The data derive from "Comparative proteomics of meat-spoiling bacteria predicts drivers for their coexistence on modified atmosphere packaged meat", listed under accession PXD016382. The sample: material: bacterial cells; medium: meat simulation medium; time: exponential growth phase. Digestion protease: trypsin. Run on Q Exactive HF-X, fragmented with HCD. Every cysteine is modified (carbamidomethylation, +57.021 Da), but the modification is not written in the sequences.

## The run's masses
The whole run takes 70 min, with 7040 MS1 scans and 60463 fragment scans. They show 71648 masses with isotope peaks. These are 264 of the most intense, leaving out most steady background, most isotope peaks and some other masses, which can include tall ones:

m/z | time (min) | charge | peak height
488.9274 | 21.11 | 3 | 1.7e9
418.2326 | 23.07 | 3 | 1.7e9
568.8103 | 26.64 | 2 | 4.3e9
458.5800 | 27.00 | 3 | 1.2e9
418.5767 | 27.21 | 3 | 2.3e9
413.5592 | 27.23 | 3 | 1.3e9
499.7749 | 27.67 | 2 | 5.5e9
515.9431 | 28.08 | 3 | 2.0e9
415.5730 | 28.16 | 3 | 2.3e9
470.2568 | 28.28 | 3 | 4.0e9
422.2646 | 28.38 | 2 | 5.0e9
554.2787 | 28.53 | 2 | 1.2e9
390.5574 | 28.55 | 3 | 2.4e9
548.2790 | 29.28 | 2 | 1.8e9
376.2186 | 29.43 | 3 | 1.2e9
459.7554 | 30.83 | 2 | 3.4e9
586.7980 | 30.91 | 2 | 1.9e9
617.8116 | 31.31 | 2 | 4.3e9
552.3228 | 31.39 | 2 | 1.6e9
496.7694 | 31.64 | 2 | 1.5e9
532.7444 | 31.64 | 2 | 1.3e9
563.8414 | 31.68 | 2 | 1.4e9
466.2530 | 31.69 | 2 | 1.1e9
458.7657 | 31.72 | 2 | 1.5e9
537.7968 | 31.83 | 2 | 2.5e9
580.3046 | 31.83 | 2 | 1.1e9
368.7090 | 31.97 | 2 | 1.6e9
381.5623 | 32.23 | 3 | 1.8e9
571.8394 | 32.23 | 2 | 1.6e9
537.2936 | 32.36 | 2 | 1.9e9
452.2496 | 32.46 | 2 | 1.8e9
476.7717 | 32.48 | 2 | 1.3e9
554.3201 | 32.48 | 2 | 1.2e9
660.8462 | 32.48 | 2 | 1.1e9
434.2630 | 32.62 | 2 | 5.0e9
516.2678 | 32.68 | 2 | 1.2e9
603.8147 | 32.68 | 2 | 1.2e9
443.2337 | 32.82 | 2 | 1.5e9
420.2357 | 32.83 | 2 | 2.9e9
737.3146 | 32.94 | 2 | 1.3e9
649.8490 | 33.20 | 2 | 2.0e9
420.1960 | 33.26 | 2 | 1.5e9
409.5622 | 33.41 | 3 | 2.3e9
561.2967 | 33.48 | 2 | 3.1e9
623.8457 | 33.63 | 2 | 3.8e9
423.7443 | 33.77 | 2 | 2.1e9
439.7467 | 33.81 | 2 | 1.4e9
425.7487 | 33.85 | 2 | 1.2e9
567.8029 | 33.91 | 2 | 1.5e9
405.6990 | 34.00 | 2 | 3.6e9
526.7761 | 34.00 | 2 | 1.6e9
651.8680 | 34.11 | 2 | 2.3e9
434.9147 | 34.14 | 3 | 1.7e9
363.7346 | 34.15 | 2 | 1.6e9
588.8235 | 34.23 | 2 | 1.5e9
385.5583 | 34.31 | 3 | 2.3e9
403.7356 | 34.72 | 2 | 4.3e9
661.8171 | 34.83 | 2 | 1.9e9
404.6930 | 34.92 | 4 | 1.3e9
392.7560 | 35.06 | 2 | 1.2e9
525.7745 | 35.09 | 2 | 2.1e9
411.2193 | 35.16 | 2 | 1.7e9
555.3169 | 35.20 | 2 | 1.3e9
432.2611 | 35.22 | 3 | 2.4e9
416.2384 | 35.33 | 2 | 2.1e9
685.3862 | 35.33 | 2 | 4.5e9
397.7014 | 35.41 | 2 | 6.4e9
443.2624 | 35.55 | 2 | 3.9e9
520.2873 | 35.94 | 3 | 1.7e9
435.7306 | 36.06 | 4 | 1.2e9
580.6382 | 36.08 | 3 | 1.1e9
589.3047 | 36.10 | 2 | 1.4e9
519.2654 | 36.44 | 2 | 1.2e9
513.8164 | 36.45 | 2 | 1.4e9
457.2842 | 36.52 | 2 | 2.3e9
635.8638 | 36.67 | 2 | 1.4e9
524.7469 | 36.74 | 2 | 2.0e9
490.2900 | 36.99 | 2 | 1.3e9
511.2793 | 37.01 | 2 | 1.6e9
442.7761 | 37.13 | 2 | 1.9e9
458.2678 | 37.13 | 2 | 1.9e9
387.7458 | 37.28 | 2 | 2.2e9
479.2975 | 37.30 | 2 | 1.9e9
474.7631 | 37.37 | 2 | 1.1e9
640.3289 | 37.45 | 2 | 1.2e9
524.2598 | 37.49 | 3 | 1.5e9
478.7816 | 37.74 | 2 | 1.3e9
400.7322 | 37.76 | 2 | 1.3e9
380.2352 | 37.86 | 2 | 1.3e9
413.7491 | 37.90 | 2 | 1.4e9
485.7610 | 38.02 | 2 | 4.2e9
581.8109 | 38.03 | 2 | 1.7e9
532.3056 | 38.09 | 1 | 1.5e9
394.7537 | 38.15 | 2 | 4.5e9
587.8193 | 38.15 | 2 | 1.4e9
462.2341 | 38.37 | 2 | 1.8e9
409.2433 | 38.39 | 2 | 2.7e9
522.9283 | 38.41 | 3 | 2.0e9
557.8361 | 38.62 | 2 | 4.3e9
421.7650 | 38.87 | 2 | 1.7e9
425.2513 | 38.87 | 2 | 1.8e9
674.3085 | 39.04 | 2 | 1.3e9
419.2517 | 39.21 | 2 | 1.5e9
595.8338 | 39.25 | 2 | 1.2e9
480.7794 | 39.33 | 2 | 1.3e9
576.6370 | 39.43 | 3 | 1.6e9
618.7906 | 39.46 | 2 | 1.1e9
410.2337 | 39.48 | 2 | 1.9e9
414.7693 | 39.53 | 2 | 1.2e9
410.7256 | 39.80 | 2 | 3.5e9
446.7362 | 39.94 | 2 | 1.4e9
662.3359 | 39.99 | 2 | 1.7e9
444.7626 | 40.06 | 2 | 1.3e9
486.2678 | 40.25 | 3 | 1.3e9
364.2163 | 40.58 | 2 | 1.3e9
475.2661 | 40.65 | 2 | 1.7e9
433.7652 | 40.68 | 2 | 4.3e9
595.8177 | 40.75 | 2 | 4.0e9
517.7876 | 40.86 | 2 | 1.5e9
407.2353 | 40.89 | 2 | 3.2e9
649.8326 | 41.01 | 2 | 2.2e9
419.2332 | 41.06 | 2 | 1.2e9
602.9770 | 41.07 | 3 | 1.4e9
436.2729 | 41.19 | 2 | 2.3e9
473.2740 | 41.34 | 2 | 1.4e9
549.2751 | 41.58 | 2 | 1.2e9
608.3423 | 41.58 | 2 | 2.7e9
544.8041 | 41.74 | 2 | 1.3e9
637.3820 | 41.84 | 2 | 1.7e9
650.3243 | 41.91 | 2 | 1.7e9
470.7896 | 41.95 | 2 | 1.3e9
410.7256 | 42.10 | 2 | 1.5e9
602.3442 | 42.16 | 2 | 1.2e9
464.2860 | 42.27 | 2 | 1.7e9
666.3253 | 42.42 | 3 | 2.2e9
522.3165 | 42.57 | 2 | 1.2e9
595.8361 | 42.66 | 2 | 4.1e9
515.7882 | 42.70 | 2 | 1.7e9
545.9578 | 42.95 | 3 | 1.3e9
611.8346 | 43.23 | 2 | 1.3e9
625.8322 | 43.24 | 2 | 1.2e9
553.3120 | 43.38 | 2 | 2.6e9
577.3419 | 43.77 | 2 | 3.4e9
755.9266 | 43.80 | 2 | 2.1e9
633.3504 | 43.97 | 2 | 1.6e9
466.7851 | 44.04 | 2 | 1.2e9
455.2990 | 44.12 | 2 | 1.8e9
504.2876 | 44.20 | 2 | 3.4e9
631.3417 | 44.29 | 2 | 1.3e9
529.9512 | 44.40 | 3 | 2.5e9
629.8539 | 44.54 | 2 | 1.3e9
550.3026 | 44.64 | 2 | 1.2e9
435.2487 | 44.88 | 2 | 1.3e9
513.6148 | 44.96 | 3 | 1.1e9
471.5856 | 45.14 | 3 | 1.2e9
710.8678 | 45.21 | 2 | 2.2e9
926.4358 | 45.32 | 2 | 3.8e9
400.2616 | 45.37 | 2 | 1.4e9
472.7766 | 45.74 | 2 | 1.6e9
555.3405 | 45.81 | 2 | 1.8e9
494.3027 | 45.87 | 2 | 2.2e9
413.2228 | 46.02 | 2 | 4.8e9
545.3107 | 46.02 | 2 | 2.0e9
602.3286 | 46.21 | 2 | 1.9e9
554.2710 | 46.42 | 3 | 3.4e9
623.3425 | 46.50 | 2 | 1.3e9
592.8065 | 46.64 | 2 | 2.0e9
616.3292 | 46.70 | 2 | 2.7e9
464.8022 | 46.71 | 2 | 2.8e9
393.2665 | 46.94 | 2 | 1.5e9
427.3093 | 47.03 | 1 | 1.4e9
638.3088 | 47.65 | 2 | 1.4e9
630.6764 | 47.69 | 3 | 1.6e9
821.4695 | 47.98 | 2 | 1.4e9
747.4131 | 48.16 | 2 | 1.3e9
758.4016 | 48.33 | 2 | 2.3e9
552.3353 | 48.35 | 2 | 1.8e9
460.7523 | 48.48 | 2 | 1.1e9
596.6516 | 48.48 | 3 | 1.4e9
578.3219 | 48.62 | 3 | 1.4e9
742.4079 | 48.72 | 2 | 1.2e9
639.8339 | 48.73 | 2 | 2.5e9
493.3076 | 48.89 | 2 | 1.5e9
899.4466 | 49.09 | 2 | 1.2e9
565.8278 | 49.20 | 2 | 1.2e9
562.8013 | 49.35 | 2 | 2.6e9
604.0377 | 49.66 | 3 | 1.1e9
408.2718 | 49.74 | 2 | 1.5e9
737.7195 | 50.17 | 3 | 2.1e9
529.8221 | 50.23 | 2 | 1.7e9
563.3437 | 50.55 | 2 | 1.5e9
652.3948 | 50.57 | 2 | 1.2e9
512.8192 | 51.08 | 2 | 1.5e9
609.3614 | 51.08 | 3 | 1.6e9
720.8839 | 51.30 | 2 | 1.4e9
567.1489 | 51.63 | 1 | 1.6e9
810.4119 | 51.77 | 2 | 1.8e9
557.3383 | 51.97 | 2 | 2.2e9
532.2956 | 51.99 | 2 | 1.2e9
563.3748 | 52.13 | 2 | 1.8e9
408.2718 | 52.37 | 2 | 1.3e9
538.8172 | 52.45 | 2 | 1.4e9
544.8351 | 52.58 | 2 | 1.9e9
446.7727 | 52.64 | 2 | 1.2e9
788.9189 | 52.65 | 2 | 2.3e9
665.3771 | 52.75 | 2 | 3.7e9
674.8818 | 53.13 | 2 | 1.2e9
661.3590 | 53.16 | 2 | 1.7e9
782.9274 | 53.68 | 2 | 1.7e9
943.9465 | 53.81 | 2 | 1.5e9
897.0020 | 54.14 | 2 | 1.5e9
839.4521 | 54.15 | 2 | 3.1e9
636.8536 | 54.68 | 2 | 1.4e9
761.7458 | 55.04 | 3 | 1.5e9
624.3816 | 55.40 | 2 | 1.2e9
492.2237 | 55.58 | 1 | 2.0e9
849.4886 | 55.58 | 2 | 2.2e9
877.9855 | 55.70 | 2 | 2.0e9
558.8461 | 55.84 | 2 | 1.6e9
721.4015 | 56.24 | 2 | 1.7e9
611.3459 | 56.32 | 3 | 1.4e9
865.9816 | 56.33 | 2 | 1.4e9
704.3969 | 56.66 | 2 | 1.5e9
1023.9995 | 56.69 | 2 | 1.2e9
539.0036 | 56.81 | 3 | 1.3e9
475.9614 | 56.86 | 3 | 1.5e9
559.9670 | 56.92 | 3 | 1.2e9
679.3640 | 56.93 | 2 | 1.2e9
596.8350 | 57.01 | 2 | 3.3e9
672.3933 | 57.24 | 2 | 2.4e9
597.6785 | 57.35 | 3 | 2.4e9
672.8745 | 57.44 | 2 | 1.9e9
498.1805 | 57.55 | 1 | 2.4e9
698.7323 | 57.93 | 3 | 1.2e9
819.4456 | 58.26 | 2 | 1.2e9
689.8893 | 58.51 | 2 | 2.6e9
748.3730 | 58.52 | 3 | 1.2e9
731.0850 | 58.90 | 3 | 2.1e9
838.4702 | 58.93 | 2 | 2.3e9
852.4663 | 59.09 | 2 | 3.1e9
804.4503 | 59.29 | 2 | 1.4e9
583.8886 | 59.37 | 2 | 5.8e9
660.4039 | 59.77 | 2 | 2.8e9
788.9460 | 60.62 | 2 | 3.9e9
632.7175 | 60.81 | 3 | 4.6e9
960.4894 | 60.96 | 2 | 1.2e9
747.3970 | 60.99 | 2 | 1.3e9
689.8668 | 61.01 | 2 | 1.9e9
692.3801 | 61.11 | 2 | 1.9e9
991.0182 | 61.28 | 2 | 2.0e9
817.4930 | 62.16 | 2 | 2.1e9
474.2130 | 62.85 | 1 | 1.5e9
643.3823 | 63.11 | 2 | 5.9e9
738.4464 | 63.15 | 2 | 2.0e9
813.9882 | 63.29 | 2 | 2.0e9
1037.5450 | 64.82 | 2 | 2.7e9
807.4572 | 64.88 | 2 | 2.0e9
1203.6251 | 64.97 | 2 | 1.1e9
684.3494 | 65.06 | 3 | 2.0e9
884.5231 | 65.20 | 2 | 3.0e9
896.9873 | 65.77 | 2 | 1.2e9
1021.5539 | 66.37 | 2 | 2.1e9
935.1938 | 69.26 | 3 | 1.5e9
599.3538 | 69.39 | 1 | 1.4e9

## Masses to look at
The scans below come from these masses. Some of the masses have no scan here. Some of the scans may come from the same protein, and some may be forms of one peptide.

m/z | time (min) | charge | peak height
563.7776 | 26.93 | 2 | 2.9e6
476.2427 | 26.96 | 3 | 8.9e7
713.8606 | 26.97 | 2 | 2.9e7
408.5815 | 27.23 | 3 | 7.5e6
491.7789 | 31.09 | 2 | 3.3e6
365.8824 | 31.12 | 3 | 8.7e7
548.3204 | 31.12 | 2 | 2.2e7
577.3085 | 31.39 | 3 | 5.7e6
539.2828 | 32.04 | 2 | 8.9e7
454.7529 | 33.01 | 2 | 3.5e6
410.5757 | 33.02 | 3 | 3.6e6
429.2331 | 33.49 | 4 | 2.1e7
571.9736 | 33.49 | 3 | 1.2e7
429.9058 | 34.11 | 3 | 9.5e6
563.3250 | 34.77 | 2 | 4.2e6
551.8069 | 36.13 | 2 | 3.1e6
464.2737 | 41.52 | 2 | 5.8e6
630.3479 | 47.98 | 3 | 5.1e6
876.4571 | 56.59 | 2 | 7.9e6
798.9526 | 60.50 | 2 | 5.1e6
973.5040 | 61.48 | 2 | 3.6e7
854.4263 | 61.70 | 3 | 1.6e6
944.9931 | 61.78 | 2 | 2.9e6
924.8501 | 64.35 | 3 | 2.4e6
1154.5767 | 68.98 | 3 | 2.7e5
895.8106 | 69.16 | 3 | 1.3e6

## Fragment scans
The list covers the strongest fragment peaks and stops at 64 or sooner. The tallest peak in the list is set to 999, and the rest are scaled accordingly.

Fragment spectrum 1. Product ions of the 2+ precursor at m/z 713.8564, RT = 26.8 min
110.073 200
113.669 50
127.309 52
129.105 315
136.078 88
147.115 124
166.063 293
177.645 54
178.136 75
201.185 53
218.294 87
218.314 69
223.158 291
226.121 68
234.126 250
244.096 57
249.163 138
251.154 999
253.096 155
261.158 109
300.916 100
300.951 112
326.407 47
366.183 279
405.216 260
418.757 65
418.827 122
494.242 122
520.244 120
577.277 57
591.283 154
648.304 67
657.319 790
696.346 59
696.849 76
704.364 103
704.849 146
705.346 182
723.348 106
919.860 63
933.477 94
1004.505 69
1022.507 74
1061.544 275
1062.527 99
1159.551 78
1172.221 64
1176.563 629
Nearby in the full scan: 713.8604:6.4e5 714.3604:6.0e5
Peptide call: LHDGATQLADGSNK (0.90)
Source protein: DUF3533 domain-containing protein (CNY62_10270, A0A291C051)
Annotated peaks: 110.073 -> Imm-H; 129.105 -> y1-H2O; 147.115 -> y1; 223.158 -> a2; 244.096 -> internal DGA; 251.154 -> b2; 253.096 -> internal HD; 261.158 -> y2; 366.183 -> b3; 405.216 -> y4; 494.242 -> b5; 520.244 -> y5; 577.277 -> b6-H2O; 591.283 -> y6; 648.304 -> y13-H2O^2; 657.319 -> y13^2; 704.364 -> y7; 704.849 -> p-H2O^2; 705.346 -> p-NH3^2; 723.348 -> b7; 933.477 -> y9; 1004.505 -> y10; 1022.507 -> b10; 1061.544 -> y11; 1159.551 -> y12-NH3; 1176.563 -> y12

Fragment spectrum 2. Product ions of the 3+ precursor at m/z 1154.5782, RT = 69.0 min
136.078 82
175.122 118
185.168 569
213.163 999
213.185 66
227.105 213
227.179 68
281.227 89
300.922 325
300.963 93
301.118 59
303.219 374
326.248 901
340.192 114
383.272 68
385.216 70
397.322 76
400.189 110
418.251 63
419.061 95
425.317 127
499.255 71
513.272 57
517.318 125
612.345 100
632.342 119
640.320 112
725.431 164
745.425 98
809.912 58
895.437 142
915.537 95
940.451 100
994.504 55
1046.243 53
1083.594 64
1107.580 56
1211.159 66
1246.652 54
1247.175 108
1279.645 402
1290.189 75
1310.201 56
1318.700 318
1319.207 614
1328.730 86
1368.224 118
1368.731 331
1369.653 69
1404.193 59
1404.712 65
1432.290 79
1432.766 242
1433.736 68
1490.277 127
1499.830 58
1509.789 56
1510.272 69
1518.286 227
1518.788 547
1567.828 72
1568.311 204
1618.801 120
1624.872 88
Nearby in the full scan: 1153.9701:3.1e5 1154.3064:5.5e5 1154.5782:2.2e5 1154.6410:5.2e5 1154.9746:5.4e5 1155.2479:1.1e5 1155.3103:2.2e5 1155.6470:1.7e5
Peptide call: ALFEDYGVVIETLNDYPELPEIEETGTTFR as its M+1 isotope (0.55); other (0.45)
Source protein: dITP/XTP pyrophosphatase (rdgB, A0A1D2L735), if the peptide is right
Annotated peaks: 136.078 -> Imm-Y; 175.122 -> y1; 640.320 -> y11^2; 809.912 -> y14^2; 895.437 -> b8; 940.451 -> y8; 994.504 -> b9; 1107.580 -> b10; 1279.645 -> y11; 1432.766 -> b13-H2O; 1618.801 -> y14

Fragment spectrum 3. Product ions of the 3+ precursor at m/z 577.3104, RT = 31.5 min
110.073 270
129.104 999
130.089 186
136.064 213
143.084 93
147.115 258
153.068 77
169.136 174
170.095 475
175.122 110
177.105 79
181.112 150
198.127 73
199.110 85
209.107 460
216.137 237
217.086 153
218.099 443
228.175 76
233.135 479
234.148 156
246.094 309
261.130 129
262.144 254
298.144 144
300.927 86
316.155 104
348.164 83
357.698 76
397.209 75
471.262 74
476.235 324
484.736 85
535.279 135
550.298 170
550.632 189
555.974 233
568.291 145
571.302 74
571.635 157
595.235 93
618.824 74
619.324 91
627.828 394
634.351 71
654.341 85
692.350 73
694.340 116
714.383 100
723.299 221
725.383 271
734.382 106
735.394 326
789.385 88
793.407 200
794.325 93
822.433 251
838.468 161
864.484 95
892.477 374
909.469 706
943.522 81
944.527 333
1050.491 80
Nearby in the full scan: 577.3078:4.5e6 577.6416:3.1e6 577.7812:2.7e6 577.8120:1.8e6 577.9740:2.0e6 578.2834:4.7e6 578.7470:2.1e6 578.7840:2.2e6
Peptide call: M(ox)ISKPTDLNHTEISK (0.90)
Source protein: DUF3533 domain-containing protein (CNY62_10270, A0A291C051)
Annotated peaks: 110.073 -> Imm-H; 129.104 -> y1-H2O; 130.089 -> y1-NH3; 147.115 -> y1; 216.137 -> y2-H2O; 233.135 -> a2; 234.148 -> y2; 261.130 -> b2; 348.164 -> b3; 357.698 -> y6^2; 471.262 -> y8^2; 555.974 -> p-CH4SO^3; 568.291 -> b10-H2O^2; 571.302 -> p-H2O^3; 571.635 -> p-NH3^3; 618.824 -> y11-H2O^2; 619.324 -> y11-H2O^2 iso1; 627.828 -> y11^2; 714.383 -> y6; 735.394 -> y13^2; 789.385 -> b7
Likely co-fragmented peptide: DTVLANEHVR/2 at m/z 577.31, with 175.122 -> y1; 217.086 -> b2; 316.155 -> b3; 654.341 -> y5; 725.383 -> y6; 838.468 -> y7

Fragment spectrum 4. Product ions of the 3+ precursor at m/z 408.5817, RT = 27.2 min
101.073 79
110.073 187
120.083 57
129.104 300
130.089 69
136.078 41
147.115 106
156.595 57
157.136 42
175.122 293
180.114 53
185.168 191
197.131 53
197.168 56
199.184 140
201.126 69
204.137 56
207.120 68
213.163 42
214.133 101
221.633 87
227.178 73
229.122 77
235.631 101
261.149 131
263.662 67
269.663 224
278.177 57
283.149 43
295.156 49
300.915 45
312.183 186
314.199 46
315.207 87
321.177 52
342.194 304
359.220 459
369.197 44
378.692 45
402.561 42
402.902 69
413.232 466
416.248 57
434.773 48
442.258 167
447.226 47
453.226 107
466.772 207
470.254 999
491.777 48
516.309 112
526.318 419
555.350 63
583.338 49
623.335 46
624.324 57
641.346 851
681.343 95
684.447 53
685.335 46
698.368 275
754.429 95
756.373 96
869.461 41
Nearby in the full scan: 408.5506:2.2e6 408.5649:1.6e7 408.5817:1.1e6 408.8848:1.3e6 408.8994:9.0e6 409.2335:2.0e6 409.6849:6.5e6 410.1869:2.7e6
Peptide call: KLLIATHNEGK (0.90)
Source protein: dITP/XTP pyrophosphatase (rdgB, A0A1D2L735)
Annotated peaks: 110.073 -> Imm-H; 129.104 -> y1-H2O; 130.089 -> y1-NH3; 147.115 -> y1; 204.137 -> y2; 378.692 -> y7^2; 402.902 -> p-NH3^3; 447.226 -> y4; 491.777 -> y9^2; 685.335 -> y6; 756.373 -> y7; 869.461 -> y8
Likely co-fragmented peptide: RGQQIDLTHR/3 at m/z 408.56, with 175.122 -> y1; 214.133 -> b2; 312.183 -> y2; 342.194 -> b3; 413.232 -> y3; 470.254 -> b4; 526.318 -> y4; 583.338 -> b5; 641.346 -> y5; 698.368 -> b6; 754.429 -> y6

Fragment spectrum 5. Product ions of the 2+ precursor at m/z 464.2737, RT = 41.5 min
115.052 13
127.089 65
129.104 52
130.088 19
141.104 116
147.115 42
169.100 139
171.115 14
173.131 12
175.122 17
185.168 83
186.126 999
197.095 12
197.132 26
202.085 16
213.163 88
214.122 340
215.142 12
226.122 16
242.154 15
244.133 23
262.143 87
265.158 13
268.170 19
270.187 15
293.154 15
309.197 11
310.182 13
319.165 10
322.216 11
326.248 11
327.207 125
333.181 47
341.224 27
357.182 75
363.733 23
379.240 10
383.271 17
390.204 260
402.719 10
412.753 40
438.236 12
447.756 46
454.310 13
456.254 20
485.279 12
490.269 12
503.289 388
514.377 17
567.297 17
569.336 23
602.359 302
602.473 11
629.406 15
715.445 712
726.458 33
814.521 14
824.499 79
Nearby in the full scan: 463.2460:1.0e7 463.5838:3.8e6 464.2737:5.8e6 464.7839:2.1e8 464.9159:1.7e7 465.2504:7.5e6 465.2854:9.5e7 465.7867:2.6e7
Peptide call: SNPDIILR (0.45); other (0.55)
Source protein: High-affinity heme uptake system protein IsdE (isdE, A0A291KI21), if the peptide is right
Annotated peaks: 175.122 -> y1; 202.085 -> b2; 363.733 -> y6^2; 514.377 -> y4; 629.406 -> y5; 726.458 -> y6
Likely co-fragmented peptide: NVLVIGADK/2 at m/z 464.78, with 147.115 -> y1; 214.122 -> b2; 262.143 -> y2; 327.207 -> b3; 333.181 -> y3; 390.204 -> y4; 503.289 -> y5; 602.359 -> y6; 715.445 -> y7

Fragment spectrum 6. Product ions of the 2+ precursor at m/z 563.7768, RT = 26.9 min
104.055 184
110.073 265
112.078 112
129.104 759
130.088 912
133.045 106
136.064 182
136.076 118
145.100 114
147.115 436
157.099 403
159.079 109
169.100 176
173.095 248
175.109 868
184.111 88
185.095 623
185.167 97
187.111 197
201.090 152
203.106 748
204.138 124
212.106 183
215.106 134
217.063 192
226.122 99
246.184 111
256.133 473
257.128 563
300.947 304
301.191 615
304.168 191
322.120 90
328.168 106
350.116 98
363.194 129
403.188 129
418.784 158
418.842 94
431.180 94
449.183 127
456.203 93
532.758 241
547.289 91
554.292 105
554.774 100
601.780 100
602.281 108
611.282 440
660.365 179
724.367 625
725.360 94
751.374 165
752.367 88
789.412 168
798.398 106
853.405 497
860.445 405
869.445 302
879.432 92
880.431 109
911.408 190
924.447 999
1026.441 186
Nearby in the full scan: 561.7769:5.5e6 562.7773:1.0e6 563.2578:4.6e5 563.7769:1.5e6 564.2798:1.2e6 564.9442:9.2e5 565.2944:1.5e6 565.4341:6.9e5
Peptide call: TTAELTM(ox)SEK (0.99)
Source protein: dITP/XTP pyrophosphatase (rdgB, A0A1D2L735)
Annotated peaks: 104.055 -> Imm-M; 129.104 -> y1-H2O; 130.088 -> y1-NH3; 145.100 -> internal TA-CO; 147.115 -> y1; 173.095 -> internal TA; 175.109 -> a2; 185.095 -> b2-H2O; 201.090 -> internal AE; 203.106 -> b2; 256.133 -> b3-H2O; 363.194 -> y3; 403.188 -> b4; 554.774 -> p-H2O^2; 611.282 -> y5; 660.365 -> y6-CH4SO; 724.367 -> y6; 789.412 -> y7-CH4SO; 853.405 -> y7; 860.445 -> y8-CH4SO; 924.447 -> y8

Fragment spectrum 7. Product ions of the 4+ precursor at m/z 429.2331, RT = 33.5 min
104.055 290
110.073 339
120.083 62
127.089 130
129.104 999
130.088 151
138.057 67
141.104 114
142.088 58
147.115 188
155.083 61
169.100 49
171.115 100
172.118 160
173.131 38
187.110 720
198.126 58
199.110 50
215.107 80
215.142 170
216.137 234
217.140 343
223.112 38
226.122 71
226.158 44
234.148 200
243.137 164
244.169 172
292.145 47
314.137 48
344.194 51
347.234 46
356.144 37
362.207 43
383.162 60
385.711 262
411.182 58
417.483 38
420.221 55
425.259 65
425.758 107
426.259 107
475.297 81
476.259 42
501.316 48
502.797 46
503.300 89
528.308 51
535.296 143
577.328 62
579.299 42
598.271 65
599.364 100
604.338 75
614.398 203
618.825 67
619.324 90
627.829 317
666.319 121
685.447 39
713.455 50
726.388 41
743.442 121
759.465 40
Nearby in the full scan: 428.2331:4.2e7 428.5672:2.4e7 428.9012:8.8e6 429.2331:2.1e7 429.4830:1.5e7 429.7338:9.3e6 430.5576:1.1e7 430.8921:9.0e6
Relative to scan 3, the neutral mass is about 16.01 Da lighter. Shared peaks include that scan's y1, y2 and y11^2.
Peptide call: MISKPTDLNHTEISK (0.90)
Source protein: DUF3533 domain-containing protein (CNY62_10270, A0A291C051)
Annotated peaks: 104.055 -> Imm-M; 110.073 -> Imm-H; 129.104 -> y1-H2O; 130.088 -> y1-NH3; 147.115 -> y1; 216.137 -> y2-H2O; 217.140 -> a2; 234.148 -> y2; 314.137 -> internal PTD; 347.234 -> y3; 577.328 -> y5; 579.299 -> y10^2; 618.825 -> y11-H2O^2; 619.324 -> y11-H2O^2 iso1; 627.829 -> y11^2; 726.388 -> y13-H2O^2

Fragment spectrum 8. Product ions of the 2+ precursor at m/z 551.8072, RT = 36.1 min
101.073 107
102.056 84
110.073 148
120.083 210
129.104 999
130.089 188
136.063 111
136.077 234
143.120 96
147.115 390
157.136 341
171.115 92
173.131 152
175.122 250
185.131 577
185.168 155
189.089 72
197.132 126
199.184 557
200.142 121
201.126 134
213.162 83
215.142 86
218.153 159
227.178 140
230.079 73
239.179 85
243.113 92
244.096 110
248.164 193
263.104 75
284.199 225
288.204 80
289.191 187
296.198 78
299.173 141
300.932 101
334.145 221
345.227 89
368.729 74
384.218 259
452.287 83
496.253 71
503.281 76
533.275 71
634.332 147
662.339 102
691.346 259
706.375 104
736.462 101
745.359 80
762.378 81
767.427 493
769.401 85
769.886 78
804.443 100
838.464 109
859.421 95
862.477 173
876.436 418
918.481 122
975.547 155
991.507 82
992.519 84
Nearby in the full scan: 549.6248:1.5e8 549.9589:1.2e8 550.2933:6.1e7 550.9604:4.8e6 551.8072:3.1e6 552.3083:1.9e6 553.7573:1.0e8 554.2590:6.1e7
Peptide call: LINQMEQVK (0.99)
Source protein: Anthranilate synthase component 1 (trpE, A0A1D2L6I9)
Annotated peaks: 101.073 -> Imm-Q; 102.056 -> Imm-E; 129.104 -> y1-H2O; 130.089 -> y1-NH3; 147.115 -> y1; 199.184 -> a2; 227.178 -> b2; 634.332 -> y5; 745.359 -> y6-NH3; 876.436 -> y7

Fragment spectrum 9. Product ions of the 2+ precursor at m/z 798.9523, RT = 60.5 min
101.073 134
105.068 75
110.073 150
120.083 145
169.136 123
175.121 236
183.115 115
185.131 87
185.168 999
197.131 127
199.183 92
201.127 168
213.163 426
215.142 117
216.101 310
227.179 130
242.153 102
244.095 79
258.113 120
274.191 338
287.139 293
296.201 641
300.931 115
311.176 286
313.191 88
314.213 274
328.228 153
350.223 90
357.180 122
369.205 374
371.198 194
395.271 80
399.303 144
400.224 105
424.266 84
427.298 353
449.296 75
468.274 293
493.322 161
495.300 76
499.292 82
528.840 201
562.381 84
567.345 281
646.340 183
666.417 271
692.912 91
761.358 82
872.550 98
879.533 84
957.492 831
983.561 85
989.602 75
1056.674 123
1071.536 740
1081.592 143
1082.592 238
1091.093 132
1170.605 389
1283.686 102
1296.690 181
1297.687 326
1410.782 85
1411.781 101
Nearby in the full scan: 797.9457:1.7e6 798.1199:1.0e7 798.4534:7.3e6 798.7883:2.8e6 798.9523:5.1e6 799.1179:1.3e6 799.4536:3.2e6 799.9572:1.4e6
Peptide call: VTLLVNPVDAWDVR (0.99)
Source protein: Phage major capsid protein (CNY62_02465, A0A291BVU1)
Annotated peaks: 175.121 -> y1; 183.115 -> b2-H2O; 201.127 -> b2; 274.191 -> y2; 296.201 -> b3-H2O; 311.176 -> internal VNP; 314.213 -> b3; 328.228 -> internal TLL; 399.303 -> a4; 427.298 -> b4; 646.340 -> y5; 957.492 -> y8; 1071.536 -> y9; 1170.605 -> y10; 1283.686 -> y11

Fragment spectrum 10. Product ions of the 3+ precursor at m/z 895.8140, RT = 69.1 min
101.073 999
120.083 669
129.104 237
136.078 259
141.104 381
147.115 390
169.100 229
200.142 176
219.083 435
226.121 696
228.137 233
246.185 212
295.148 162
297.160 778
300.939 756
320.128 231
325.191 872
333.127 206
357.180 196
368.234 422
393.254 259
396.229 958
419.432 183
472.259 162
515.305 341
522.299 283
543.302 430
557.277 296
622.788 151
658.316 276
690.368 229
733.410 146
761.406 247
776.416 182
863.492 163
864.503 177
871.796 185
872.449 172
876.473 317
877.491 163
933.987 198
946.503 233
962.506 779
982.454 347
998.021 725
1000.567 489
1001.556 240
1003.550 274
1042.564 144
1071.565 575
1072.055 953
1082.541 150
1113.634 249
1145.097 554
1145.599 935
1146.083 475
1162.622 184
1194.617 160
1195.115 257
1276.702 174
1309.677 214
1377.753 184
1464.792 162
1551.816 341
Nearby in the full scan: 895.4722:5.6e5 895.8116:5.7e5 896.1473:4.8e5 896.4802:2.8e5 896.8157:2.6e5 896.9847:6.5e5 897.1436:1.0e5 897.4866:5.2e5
Peptide call: no reliable match

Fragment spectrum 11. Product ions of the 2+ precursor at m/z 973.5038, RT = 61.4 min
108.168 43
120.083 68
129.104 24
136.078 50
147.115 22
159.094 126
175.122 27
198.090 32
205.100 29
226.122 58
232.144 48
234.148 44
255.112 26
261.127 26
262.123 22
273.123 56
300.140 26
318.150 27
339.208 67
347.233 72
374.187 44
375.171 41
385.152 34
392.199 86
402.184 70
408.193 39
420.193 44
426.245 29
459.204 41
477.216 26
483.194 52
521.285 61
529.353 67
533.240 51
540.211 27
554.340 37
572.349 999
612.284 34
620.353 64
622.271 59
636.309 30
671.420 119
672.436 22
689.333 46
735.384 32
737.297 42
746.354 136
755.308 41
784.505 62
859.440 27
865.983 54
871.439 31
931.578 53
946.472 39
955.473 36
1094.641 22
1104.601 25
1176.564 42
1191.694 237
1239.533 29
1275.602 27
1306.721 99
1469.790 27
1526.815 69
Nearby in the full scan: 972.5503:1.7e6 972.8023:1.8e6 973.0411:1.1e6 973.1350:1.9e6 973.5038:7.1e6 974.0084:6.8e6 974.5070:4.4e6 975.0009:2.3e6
Peptide call: GSAGFGYDPYFLVPQLSK (0.99)
Source protein: dITP/XTP pyrophosphatase (rdgB, A0A1D2L735)
Annotated peaks: 120.083 -> Imm-F; 129.104 -> y1-H2O; 136.078 -> Imm-Y; 147.115 -> y1; 198.090 -> b3-H2O; 205.100 -> internal GF; 226.122 -> internal PQ; 234.148 -> y2; 255.112 -> b4-H2O; 261.127 -> internal PY; 262.123 -> internal GFG; 273.123 -> b4; 339.208 -> internal PQL; 347.233 -> y3; 392.199 -> a5; 402.184 -> b5-H2O; 420.193 -> b5; 459.204 -> b6-H2O; 477.216 -> b6; 483.194 -> internal FGYD; 521.285 -> internal PYFL; 554.340 -> y5-H2O; 572.349 -> y5; 620.353 -> internal PYFLV; 622.271 -> b7-H2O; 671.420 -> y6; 737.297 -> b8-H2O; 755.308 -> b8; 784.505 -> y7; 931.578 -> y8; 1094.641 -> y9; 1191.694 -> y10; 1306.721 -> y11; 1469.790 -> y12; 1526.815 -> y13

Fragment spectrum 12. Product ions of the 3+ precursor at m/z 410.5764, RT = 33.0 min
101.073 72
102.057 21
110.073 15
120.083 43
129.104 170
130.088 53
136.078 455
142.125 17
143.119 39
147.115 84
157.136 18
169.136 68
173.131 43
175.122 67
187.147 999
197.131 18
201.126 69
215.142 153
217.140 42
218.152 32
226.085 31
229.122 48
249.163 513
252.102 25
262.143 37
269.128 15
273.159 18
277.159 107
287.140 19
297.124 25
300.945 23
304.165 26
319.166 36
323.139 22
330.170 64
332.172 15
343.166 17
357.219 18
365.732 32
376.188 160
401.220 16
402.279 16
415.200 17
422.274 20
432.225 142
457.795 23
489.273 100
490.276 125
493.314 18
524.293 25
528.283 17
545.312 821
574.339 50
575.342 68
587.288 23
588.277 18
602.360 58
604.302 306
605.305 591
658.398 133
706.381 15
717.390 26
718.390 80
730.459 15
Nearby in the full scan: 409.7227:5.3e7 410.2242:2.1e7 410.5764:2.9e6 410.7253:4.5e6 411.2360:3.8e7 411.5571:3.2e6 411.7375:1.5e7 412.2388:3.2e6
Peptide call: ENAALKAEAIAK as its M+1 isotope (0.90)
Source protein: dITP/XTP pyrophosphatase (rdgB, A0A1D2L735)
Annotated peaks: 102.057 -> a1; 129.104 -> y1-H2O; 130.088 -> y1-NH3; 147.115 -> y1; 201.126 -> y2-NH3; 218.152 -> y2; 226.085 -> b2-H2O; 287.140 -> a3; 297.124 -> b3-H2O; 357.219 -> y7-NH3^2; 365.732 -> y7^2; 402.279 -> y4; 422.274 -> y8^2; 457.795 -> y9^2; 493.314 -> y10^2; 602.360 -> y6; 730.459 -> y7

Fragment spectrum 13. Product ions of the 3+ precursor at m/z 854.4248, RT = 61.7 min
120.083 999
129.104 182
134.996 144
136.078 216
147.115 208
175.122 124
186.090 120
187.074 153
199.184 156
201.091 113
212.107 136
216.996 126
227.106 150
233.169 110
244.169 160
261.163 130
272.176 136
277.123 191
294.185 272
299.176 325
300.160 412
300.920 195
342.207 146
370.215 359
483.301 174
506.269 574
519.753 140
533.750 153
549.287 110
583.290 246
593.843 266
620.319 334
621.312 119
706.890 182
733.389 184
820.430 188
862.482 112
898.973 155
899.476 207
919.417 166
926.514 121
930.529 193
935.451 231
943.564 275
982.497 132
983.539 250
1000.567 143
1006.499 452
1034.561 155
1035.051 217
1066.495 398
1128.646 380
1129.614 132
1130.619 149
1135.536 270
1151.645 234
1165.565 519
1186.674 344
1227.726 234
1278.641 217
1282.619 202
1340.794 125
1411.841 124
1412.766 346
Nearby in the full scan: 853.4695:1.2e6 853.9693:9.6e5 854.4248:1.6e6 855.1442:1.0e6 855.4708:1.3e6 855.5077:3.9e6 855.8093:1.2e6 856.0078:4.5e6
Peptide call: YRPNAMEGFVLFEADSINPDFK as its M+1 isotope (0.99)
Source protein: Predicted transcriptional regulator (BTBSAS_20280, A0A1D2KE12)
Annotated peaks: 120.083 -> Imm-F; 129.104 -> y1-H2O; 136.078 -> Imm-Y; 147.115 -> y1; 294.185 -> y2; 506.269 -> y4; 533.750 -> b9^2; 583.290 -> b10^2; 620.319 -> y5; 733.389 -> y6; 820.430 -> y7; 919.417 -> b8; 935.451 -> y8; 1006.499 -> y9; 1066.495 -> b9; 1135.536 -> y10; 1165.565 -> b10; 1278.641 -> b11; 1282.619 -> y11

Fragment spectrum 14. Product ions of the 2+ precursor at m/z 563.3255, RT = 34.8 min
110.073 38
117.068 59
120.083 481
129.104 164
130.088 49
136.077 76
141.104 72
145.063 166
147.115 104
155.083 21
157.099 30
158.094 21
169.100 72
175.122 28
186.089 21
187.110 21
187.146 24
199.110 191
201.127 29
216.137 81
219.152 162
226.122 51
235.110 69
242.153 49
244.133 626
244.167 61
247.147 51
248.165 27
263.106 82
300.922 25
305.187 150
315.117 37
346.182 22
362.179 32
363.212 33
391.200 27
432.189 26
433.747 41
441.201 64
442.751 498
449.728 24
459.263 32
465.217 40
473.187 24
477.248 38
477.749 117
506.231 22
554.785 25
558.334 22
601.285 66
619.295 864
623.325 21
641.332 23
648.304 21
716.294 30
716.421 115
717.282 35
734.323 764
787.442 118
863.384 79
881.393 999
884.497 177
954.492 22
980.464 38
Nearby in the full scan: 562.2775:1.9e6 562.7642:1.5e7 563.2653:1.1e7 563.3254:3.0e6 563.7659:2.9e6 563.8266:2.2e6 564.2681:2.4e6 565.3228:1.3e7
Peptide call: AGLPAGTVSGAPK (0.99)
Source protein: Anthranilate synthase component 1 (trpE, A0A1D2L6I9)
Annotated peaks: 129.104 -> y1-H2O; 130.088 -> y1-NH3; 147.115 -> y1; 242.153 -> b3; 244.167 -> y2; 433.747 -> y10-H2O^2; 442.751 -> y10^2; 459.263 -> y5; 558.334 -> y6; 787.442 -> y9; 884.497 -> y10

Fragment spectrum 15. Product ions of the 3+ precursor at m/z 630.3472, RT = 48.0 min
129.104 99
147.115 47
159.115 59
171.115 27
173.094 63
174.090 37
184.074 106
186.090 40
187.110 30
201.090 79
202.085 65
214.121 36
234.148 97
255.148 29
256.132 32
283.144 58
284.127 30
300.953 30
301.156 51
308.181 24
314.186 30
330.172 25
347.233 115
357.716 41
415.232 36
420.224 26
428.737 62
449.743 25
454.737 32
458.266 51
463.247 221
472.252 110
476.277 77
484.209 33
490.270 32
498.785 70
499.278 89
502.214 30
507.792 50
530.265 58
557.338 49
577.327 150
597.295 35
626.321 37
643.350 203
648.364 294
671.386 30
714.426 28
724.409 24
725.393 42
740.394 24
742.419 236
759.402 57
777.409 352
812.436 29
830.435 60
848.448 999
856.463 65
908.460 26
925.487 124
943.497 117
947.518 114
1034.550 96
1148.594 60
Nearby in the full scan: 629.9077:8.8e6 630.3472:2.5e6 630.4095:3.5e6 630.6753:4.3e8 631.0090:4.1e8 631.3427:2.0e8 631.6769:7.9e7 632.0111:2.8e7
Peptide call: unknown

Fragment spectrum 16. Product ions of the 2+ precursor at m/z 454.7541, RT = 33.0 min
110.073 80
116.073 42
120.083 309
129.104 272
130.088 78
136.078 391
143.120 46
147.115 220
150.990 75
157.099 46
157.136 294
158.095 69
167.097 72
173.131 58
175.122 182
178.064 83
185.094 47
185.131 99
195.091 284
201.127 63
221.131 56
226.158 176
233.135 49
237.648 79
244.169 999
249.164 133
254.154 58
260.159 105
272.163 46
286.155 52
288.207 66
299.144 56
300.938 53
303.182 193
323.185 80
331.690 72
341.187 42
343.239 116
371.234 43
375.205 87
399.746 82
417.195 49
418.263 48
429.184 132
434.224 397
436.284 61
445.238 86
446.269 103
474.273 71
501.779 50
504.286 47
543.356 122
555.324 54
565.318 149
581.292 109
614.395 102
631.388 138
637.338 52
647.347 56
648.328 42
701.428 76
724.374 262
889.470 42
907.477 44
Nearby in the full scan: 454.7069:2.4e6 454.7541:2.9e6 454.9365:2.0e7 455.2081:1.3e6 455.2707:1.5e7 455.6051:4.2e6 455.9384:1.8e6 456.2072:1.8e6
Peptide call: AISYVAER (0.98)
Source protein: Phage major capsid protein (CNY62_02465, A0A291BVU1)
Annotated peaks: 136.078 -> Imm-Y; 157.136 -> a2; 158.095 -> y1-NH3; 175.122 -> y1; 185.131 -> b2; 244.169 -> a3; 254.154 -> b3-H2O; 272.163 -> b3; 286.155 -> y2-H2O; 375.205 -> y3; 474.273 -> y4; 637.338 -> y5; 724.374 -> y6
Likely co-fragmented peptide: GHKIEPSASLVPK/3 at m/z 454.94, with 147.115 -> y1; 195.091 -> b2; 323.185 -> b3; 343.239 -> y3; 543.356 -> y5; 565.318 -> b5; 614.395 -> y6; 701.428 -> y7; 907.477 -> b9

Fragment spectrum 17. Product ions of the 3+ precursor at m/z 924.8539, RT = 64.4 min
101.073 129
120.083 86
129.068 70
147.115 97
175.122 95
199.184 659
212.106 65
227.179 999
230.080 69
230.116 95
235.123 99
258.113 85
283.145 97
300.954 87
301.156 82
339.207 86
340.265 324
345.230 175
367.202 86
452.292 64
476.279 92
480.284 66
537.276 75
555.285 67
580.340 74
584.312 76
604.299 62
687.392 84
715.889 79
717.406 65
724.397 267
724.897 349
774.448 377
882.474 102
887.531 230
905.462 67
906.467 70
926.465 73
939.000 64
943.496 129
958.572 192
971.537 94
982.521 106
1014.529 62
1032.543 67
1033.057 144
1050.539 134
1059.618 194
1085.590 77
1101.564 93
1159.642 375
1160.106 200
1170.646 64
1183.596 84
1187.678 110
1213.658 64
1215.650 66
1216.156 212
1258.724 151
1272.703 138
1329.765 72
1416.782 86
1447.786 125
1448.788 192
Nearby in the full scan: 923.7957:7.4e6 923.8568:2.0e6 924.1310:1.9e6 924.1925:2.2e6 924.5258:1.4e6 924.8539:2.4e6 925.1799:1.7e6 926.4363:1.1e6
Peptide call: ATQTSLQNVATQLSAAQTALGQLDTLK (0.90)
Source protein: DUF3533 domain-containing protein (CNY62_10270, A0A291C051)
Annotated peaks: 101.073 -> Imm-Q; 147.115 -> y1; 212.106 -> internal SAA-H2O; 230.116 -> internal SAA; 283.145 -> b3-H2O; 301.156 -> b3; 476.279 -> y4; 584.312 -> b6-H2O; 774.448 -> y7; 887.531 -> y8; 926.465 -> b9-NH3; 943.496 -> b9; 958.572 -> y9; 1014.529 -> b10; 1059.618 -> y10; 1170.646 -> y11-NH3; 1187.678 -> y11; 1258.724 -> y12; 1329.765 -> y13; 1416.782 -> y14

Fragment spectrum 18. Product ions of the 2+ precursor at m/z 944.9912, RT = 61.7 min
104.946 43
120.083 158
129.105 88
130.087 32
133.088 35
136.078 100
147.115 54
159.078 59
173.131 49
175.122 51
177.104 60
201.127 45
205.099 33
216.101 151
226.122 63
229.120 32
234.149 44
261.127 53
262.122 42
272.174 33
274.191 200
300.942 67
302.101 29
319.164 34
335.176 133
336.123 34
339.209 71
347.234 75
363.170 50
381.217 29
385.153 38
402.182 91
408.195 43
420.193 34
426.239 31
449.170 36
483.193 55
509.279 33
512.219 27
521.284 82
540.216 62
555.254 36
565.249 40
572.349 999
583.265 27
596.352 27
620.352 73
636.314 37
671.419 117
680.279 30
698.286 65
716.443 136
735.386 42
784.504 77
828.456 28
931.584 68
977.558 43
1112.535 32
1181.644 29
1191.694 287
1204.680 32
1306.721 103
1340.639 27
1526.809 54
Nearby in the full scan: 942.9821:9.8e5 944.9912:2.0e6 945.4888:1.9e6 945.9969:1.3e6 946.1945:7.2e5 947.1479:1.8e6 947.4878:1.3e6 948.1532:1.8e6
Relative to scan 11, this peptide measures about 57.03 Da lighter. The peaks in common include scan 11's y2, y3, y5, y6, y7, y10, y11 and y13. Shifted by that mass: scan 11's b4 to 216.101 (b3 here), b5 to 363.170 (b4 here), b6 to 420.193 (b5 here), b8 to 698.286 (b7 here).
Peptide call: SAGFGYDPYFLVPQLSK (0.99)
Source protein: dITP/XTP pyrophosphatase (rdgB, A0A1D2L735)
Annotated peaks: 120.083 -> Imm-F; 129.105 -> y1-H2O; 130.087 -> y1-NH3; 136.078 -> Imm-Y; 147.115 -> y1; 159.078 -> b2; 173.131 -> internal LS-CO; 177.104 -> internal GF-CO; 201.127 -> internal LS; 205.099 -> internal GF; 216.101 -> b3; 226.122 -> internal PQ; 234.149 -> y2; 261.127 -> internal PY; 262.122 -> internal GFG; 335.176 -> a4; 336.123 -> internal GYD; 339.209 -> internal PQL; 347.234 -> y3; 363.170 -> b4; 402.182 -> b5-H2O; 408.195 -> internal PYF; 420.193 -> b5; 426.239 -> internal PQLS; 483.193 -> internal FGYD; 521.284 -> internal PYFL; 565.249 -> b6-H2O; 572.349 -> y5; 583.265 -> b6; 596.352 -> y10^2; 620.352 -> internal PYFLV; 671.419 -> y6; 680.279 -> b7-H2O; 698.286 -> b7; 784.504 -> y7; 1191.694 -> y10; 1306.721 -> y11; 1526.809 -> y13

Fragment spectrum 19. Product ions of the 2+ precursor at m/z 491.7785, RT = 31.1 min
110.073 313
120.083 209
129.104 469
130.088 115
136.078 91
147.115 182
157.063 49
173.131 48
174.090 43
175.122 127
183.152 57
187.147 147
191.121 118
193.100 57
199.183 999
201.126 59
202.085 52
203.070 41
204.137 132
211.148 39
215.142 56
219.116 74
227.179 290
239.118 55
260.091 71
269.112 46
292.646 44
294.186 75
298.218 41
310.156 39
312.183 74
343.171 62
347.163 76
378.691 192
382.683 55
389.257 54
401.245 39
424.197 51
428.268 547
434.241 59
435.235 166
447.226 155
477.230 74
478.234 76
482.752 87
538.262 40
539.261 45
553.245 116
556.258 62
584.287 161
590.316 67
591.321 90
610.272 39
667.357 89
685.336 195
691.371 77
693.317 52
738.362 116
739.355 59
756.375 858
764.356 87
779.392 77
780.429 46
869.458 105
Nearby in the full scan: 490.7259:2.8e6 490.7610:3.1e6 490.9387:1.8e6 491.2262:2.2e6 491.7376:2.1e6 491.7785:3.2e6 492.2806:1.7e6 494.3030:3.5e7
Compared with scan 4, this peptide measures about 241.18 Da lighter. The peaks in common include scan 4's y1, y2, y4, y6, y7, y7^2 and y8.
Peptide call: LIATHNEGK (0.99)
Source protein: dITP/XTP pyrophosphatase (rdgB, A0A1D2L735)
Annotated peaks: 110.073 -> Imm-H; 129.104 -> y1-H2O; 130.088 -> y1-NH3; 147.115 -> y1; 199.183 -> a2; 204.137 -> y2; 227.179 -> b2; 239.118 -> internal TH; 292.646 -> y5^2; 298.218 -> b3; 310.156 -> internal ATH; 343.171 -> y6^2; 378.691 -> y7^2; 424.197 -> internal ATHN; 435.235 -> y8^2; 447.226 -> y4; 584.287 -> y5; 685.336 -> y6; 738.362 -> y7-H2O; 756.375 -> y7; 869.458 -> y8

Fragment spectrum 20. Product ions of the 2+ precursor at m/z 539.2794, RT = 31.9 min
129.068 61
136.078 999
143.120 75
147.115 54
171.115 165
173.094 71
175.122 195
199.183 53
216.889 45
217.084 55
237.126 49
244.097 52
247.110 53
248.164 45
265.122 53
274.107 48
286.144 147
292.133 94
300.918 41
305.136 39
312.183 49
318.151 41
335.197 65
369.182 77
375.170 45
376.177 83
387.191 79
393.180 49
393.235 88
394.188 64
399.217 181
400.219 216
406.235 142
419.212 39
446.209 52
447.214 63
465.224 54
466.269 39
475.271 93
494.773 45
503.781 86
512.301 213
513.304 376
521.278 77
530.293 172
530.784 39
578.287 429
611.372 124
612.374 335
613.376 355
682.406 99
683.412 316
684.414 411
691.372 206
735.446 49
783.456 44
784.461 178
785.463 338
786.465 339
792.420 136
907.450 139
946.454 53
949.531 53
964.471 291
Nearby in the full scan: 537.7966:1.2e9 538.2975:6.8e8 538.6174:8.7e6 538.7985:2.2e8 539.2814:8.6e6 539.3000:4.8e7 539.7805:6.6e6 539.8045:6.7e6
Peptide call: LGDTLGDASTK (0.90)
Source protein: DUF3533 domain-containing protein (CNY62_10270, A0A291C051)
Annotated peaks: 143.120 -> a2; 147.115 -> y1; 171.115 -> b2; 244.097 -> internal GDA; 248.164 -> y2; 274.107 -> internal GDT; 286.144 -> b3; 335.197 -> y3; 369.182 -> b4-H2O; 387.191 -> b4; 406.235 -> y4; 578.287 -> y6; 691.372 -> y7; 792.420 -> y8; 907.450 -> y9; 946.454 -> y10-H2O; 964.471 -> y10
Likely co-fragmented peptide: AGYTAVISHR/2 at m/z 537.80, with 129.068 -> b2; 175.122 -> y1; 292.133 -> b3; 312.183 -> y2; 393.180 -> b4; 399.217 -> y3; 512.301 -> y4; 611.372 -> y5; 682.406 -> y6; 783.456 -> y7

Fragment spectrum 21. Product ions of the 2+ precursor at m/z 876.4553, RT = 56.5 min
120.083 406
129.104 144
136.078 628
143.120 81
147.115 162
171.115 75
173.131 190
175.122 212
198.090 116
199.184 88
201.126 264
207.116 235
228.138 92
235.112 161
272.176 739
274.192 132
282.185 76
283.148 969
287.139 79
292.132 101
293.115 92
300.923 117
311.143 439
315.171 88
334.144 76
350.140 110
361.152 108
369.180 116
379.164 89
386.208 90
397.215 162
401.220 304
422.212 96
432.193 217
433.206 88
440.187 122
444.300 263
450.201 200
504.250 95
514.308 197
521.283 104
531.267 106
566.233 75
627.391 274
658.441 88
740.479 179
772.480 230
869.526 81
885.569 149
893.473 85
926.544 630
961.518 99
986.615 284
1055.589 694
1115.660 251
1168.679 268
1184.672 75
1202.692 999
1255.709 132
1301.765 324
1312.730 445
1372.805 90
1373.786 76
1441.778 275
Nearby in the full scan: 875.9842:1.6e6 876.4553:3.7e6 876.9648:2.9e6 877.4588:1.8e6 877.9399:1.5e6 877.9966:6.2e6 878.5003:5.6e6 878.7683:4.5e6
Peptide call: FYEGSIEGEILLEPR (0.99)
Source protein: dITP/XTP pyrophosphatase (rdgB, A0A1D2L735)
Annotated peaks: 120.083 -> Imm-F; 136.078 -> Imm-Y; 173.131 -> internal SI-CO; 175.122 -> y1; 201.126 -> internal SI; 272.176 -> y2; 283.148 -> a2; 293.115 -> internal YE; 311.143 -> b2; 350.140 -> internal YEG; 401.220 -> y3; 440.187 -> b3; 514.308 -> y4; 566.233 -> b5-H2O; 627.391 -> y5; 740.479 -> y6; 869.526 -> y7; 926.544 -> y8; 1055.589 -> y9; 1168.679 -> y10; 1255.709 -> y11; 1312.730 -> y12; 1441.778 -> y13

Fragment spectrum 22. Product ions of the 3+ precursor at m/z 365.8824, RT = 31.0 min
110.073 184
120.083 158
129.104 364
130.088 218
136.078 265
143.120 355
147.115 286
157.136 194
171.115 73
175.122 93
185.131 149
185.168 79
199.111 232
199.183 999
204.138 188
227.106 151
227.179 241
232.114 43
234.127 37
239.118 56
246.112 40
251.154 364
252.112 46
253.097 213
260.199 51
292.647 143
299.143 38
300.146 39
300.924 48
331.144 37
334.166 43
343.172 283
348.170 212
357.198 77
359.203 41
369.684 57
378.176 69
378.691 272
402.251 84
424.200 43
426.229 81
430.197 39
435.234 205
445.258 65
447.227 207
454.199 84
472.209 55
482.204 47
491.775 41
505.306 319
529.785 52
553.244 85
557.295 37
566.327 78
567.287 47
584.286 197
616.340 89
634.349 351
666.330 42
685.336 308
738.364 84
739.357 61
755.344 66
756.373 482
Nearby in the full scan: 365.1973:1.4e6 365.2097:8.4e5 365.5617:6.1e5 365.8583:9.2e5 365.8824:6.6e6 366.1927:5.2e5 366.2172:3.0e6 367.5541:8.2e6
Against scan 19, the neutral mass is about 113.08 Da heavier. The two peak together, so the shorter may have broken off the longer in the ion source. Shared peaks include scan 19's y4, y5, y5^2, y6, y6^2, y7, y7^2 and y8^2.
Peptide call: LLIATHNEGK (0.99)
Source protein: dITP/XTP pyrophosphatase (rdgB, A0A1D2L735)
Annotated peaks: 110.073 -> Imm-H; 129.104 -> y1-H2O; 130.088 -> y1-NH3; 147.115 -> y1; 157.136 -> internal IA-CO; 185.131 -> internal IA; 199.183 -> a2; 204.138 -> y2; 227.179 -> b2; 239.118 -> internal TH; 252.112 -> internal HN; 292.647 -> y5^2; 334.166 -> y6-H2O^2; 343.172 -> y6^2; 369.684 -> y7-H2O^2; 378.691 -> y7^2; 424.200 -> internal ATHN; 426.229 -> y8-H2O^2; 430.197 -> y4-NH3; 435.234 -> y8^2; 447.227 -> y4; 482.204 -> internal THNE; 491.775 -> y9^2; 584.286 -> y5; 685.336 -> y6; 738.364 -> y7-H2O; 756.373 -> y7

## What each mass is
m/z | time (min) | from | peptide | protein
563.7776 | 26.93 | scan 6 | TTAELTM(ox)SEK | rdgB
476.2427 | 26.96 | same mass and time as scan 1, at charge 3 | LHDGATQLADGSNK | DUF3533 domain-containing protein (A0A291C051)
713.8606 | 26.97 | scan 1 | LHDGATQLADGSNK | DUF3533 domain-containing protein (A0A291C051)
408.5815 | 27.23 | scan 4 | KLLIATHNEGK | rdgB
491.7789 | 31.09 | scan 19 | LIATHNEGK | rdgB
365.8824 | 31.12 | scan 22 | LLIATHNEGK | rdgB
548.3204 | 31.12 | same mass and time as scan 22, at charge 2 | LLIATHNEGK | rdgB
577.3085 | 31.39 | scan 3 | M(ox)ISKPTDLNHTEISK | DUF3533 domain-containing protein (A0A291C051)
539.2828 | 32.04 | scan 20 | LGDTLGDASTK | DUF3533 domain-containing protein (A0A291C051)
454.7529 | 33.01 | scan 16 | AISYVAER | Phage major capsid protein (A0A291BVU1)
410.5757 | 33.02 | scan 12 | ENAALKAEAIAK as its M+1 isotope | rdgB
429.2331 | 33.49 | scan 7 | MISKPTDLNHTEISK | DUF3533 domain-containing protein (A0A291C051)
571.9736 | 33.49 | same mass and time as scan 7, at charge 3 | MISKPTDLNHTEISK | DUF3533 domain-containing protein (A0A291C051)
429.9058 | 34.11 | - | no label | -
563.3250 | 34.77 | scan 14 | AGLPAGTVSGAPK | trpE
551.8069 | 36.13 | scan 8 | LINQMEQVK | trpE
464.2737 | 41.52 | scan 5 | SNPDIILR (only a guess) | isdE, if the peptide is right
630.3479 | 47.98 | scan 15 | no label | -
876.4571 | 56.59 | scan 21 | FYEGSIEGEILLEPR | rdgB
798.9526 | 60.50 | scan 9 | VTLLVNPVDAWDVR | Phage major capsid protein (A0A291BVU1)
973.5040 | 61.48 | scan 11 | GSAGFGYDPYFLVPQLSK | rdgB
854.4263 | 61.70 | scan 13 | YRPNAMEGFVLFEADSINPDFK as its M+1 isotope | Predicted transcriptional regulator (A0A1D2KE12)
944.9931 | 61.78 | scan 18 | SAGFGYDPYFLVPQLSK | rdgB
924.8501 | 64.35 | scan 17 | ATQTSLQNVATQLSAAQTALGQLDTLK | DUF3533 domain-containing protein (A0A291C051)
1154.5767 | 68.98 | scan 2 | ALFEDYGVVIETLNDYPELPEIEETGTTFR as its M+1 isotope (uncertain) | rdgB, if the peptide is right
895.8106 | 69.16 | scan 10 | no label | -

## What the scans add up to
- Scans 1, 3, 7, 17 and 20: 4 peptides of DUF3533 domain-containing protein (CNY62_10270, A0A291C051). These scans cover residues 470-496, 674-687, 702-712 and 725-739 of its 939 residues.
- Scans 4, 6, 11, 12, 18, 19, 21 and 22: 8 peptides of dITP/XTP pyrophosphatase (rdgB, A0A1D2L735). These scans cover residues 3-13, 49-60 and 134-176 of its 202 residues. Scan 2 may belong here too.
- Scans 8 and 14: 2 peptides of Anthranilate synthase component 1 (trpE, A0A1D2L6I9). These scans cover residues 351-363 and 369-377 of its 449 residues.
- Scans 9 and 16: 2 peptides of Phage major capsid protein (CNY62_02465, A0A291BVU1). These scans cover residues 271-284 and 317-324 of its 380 residues.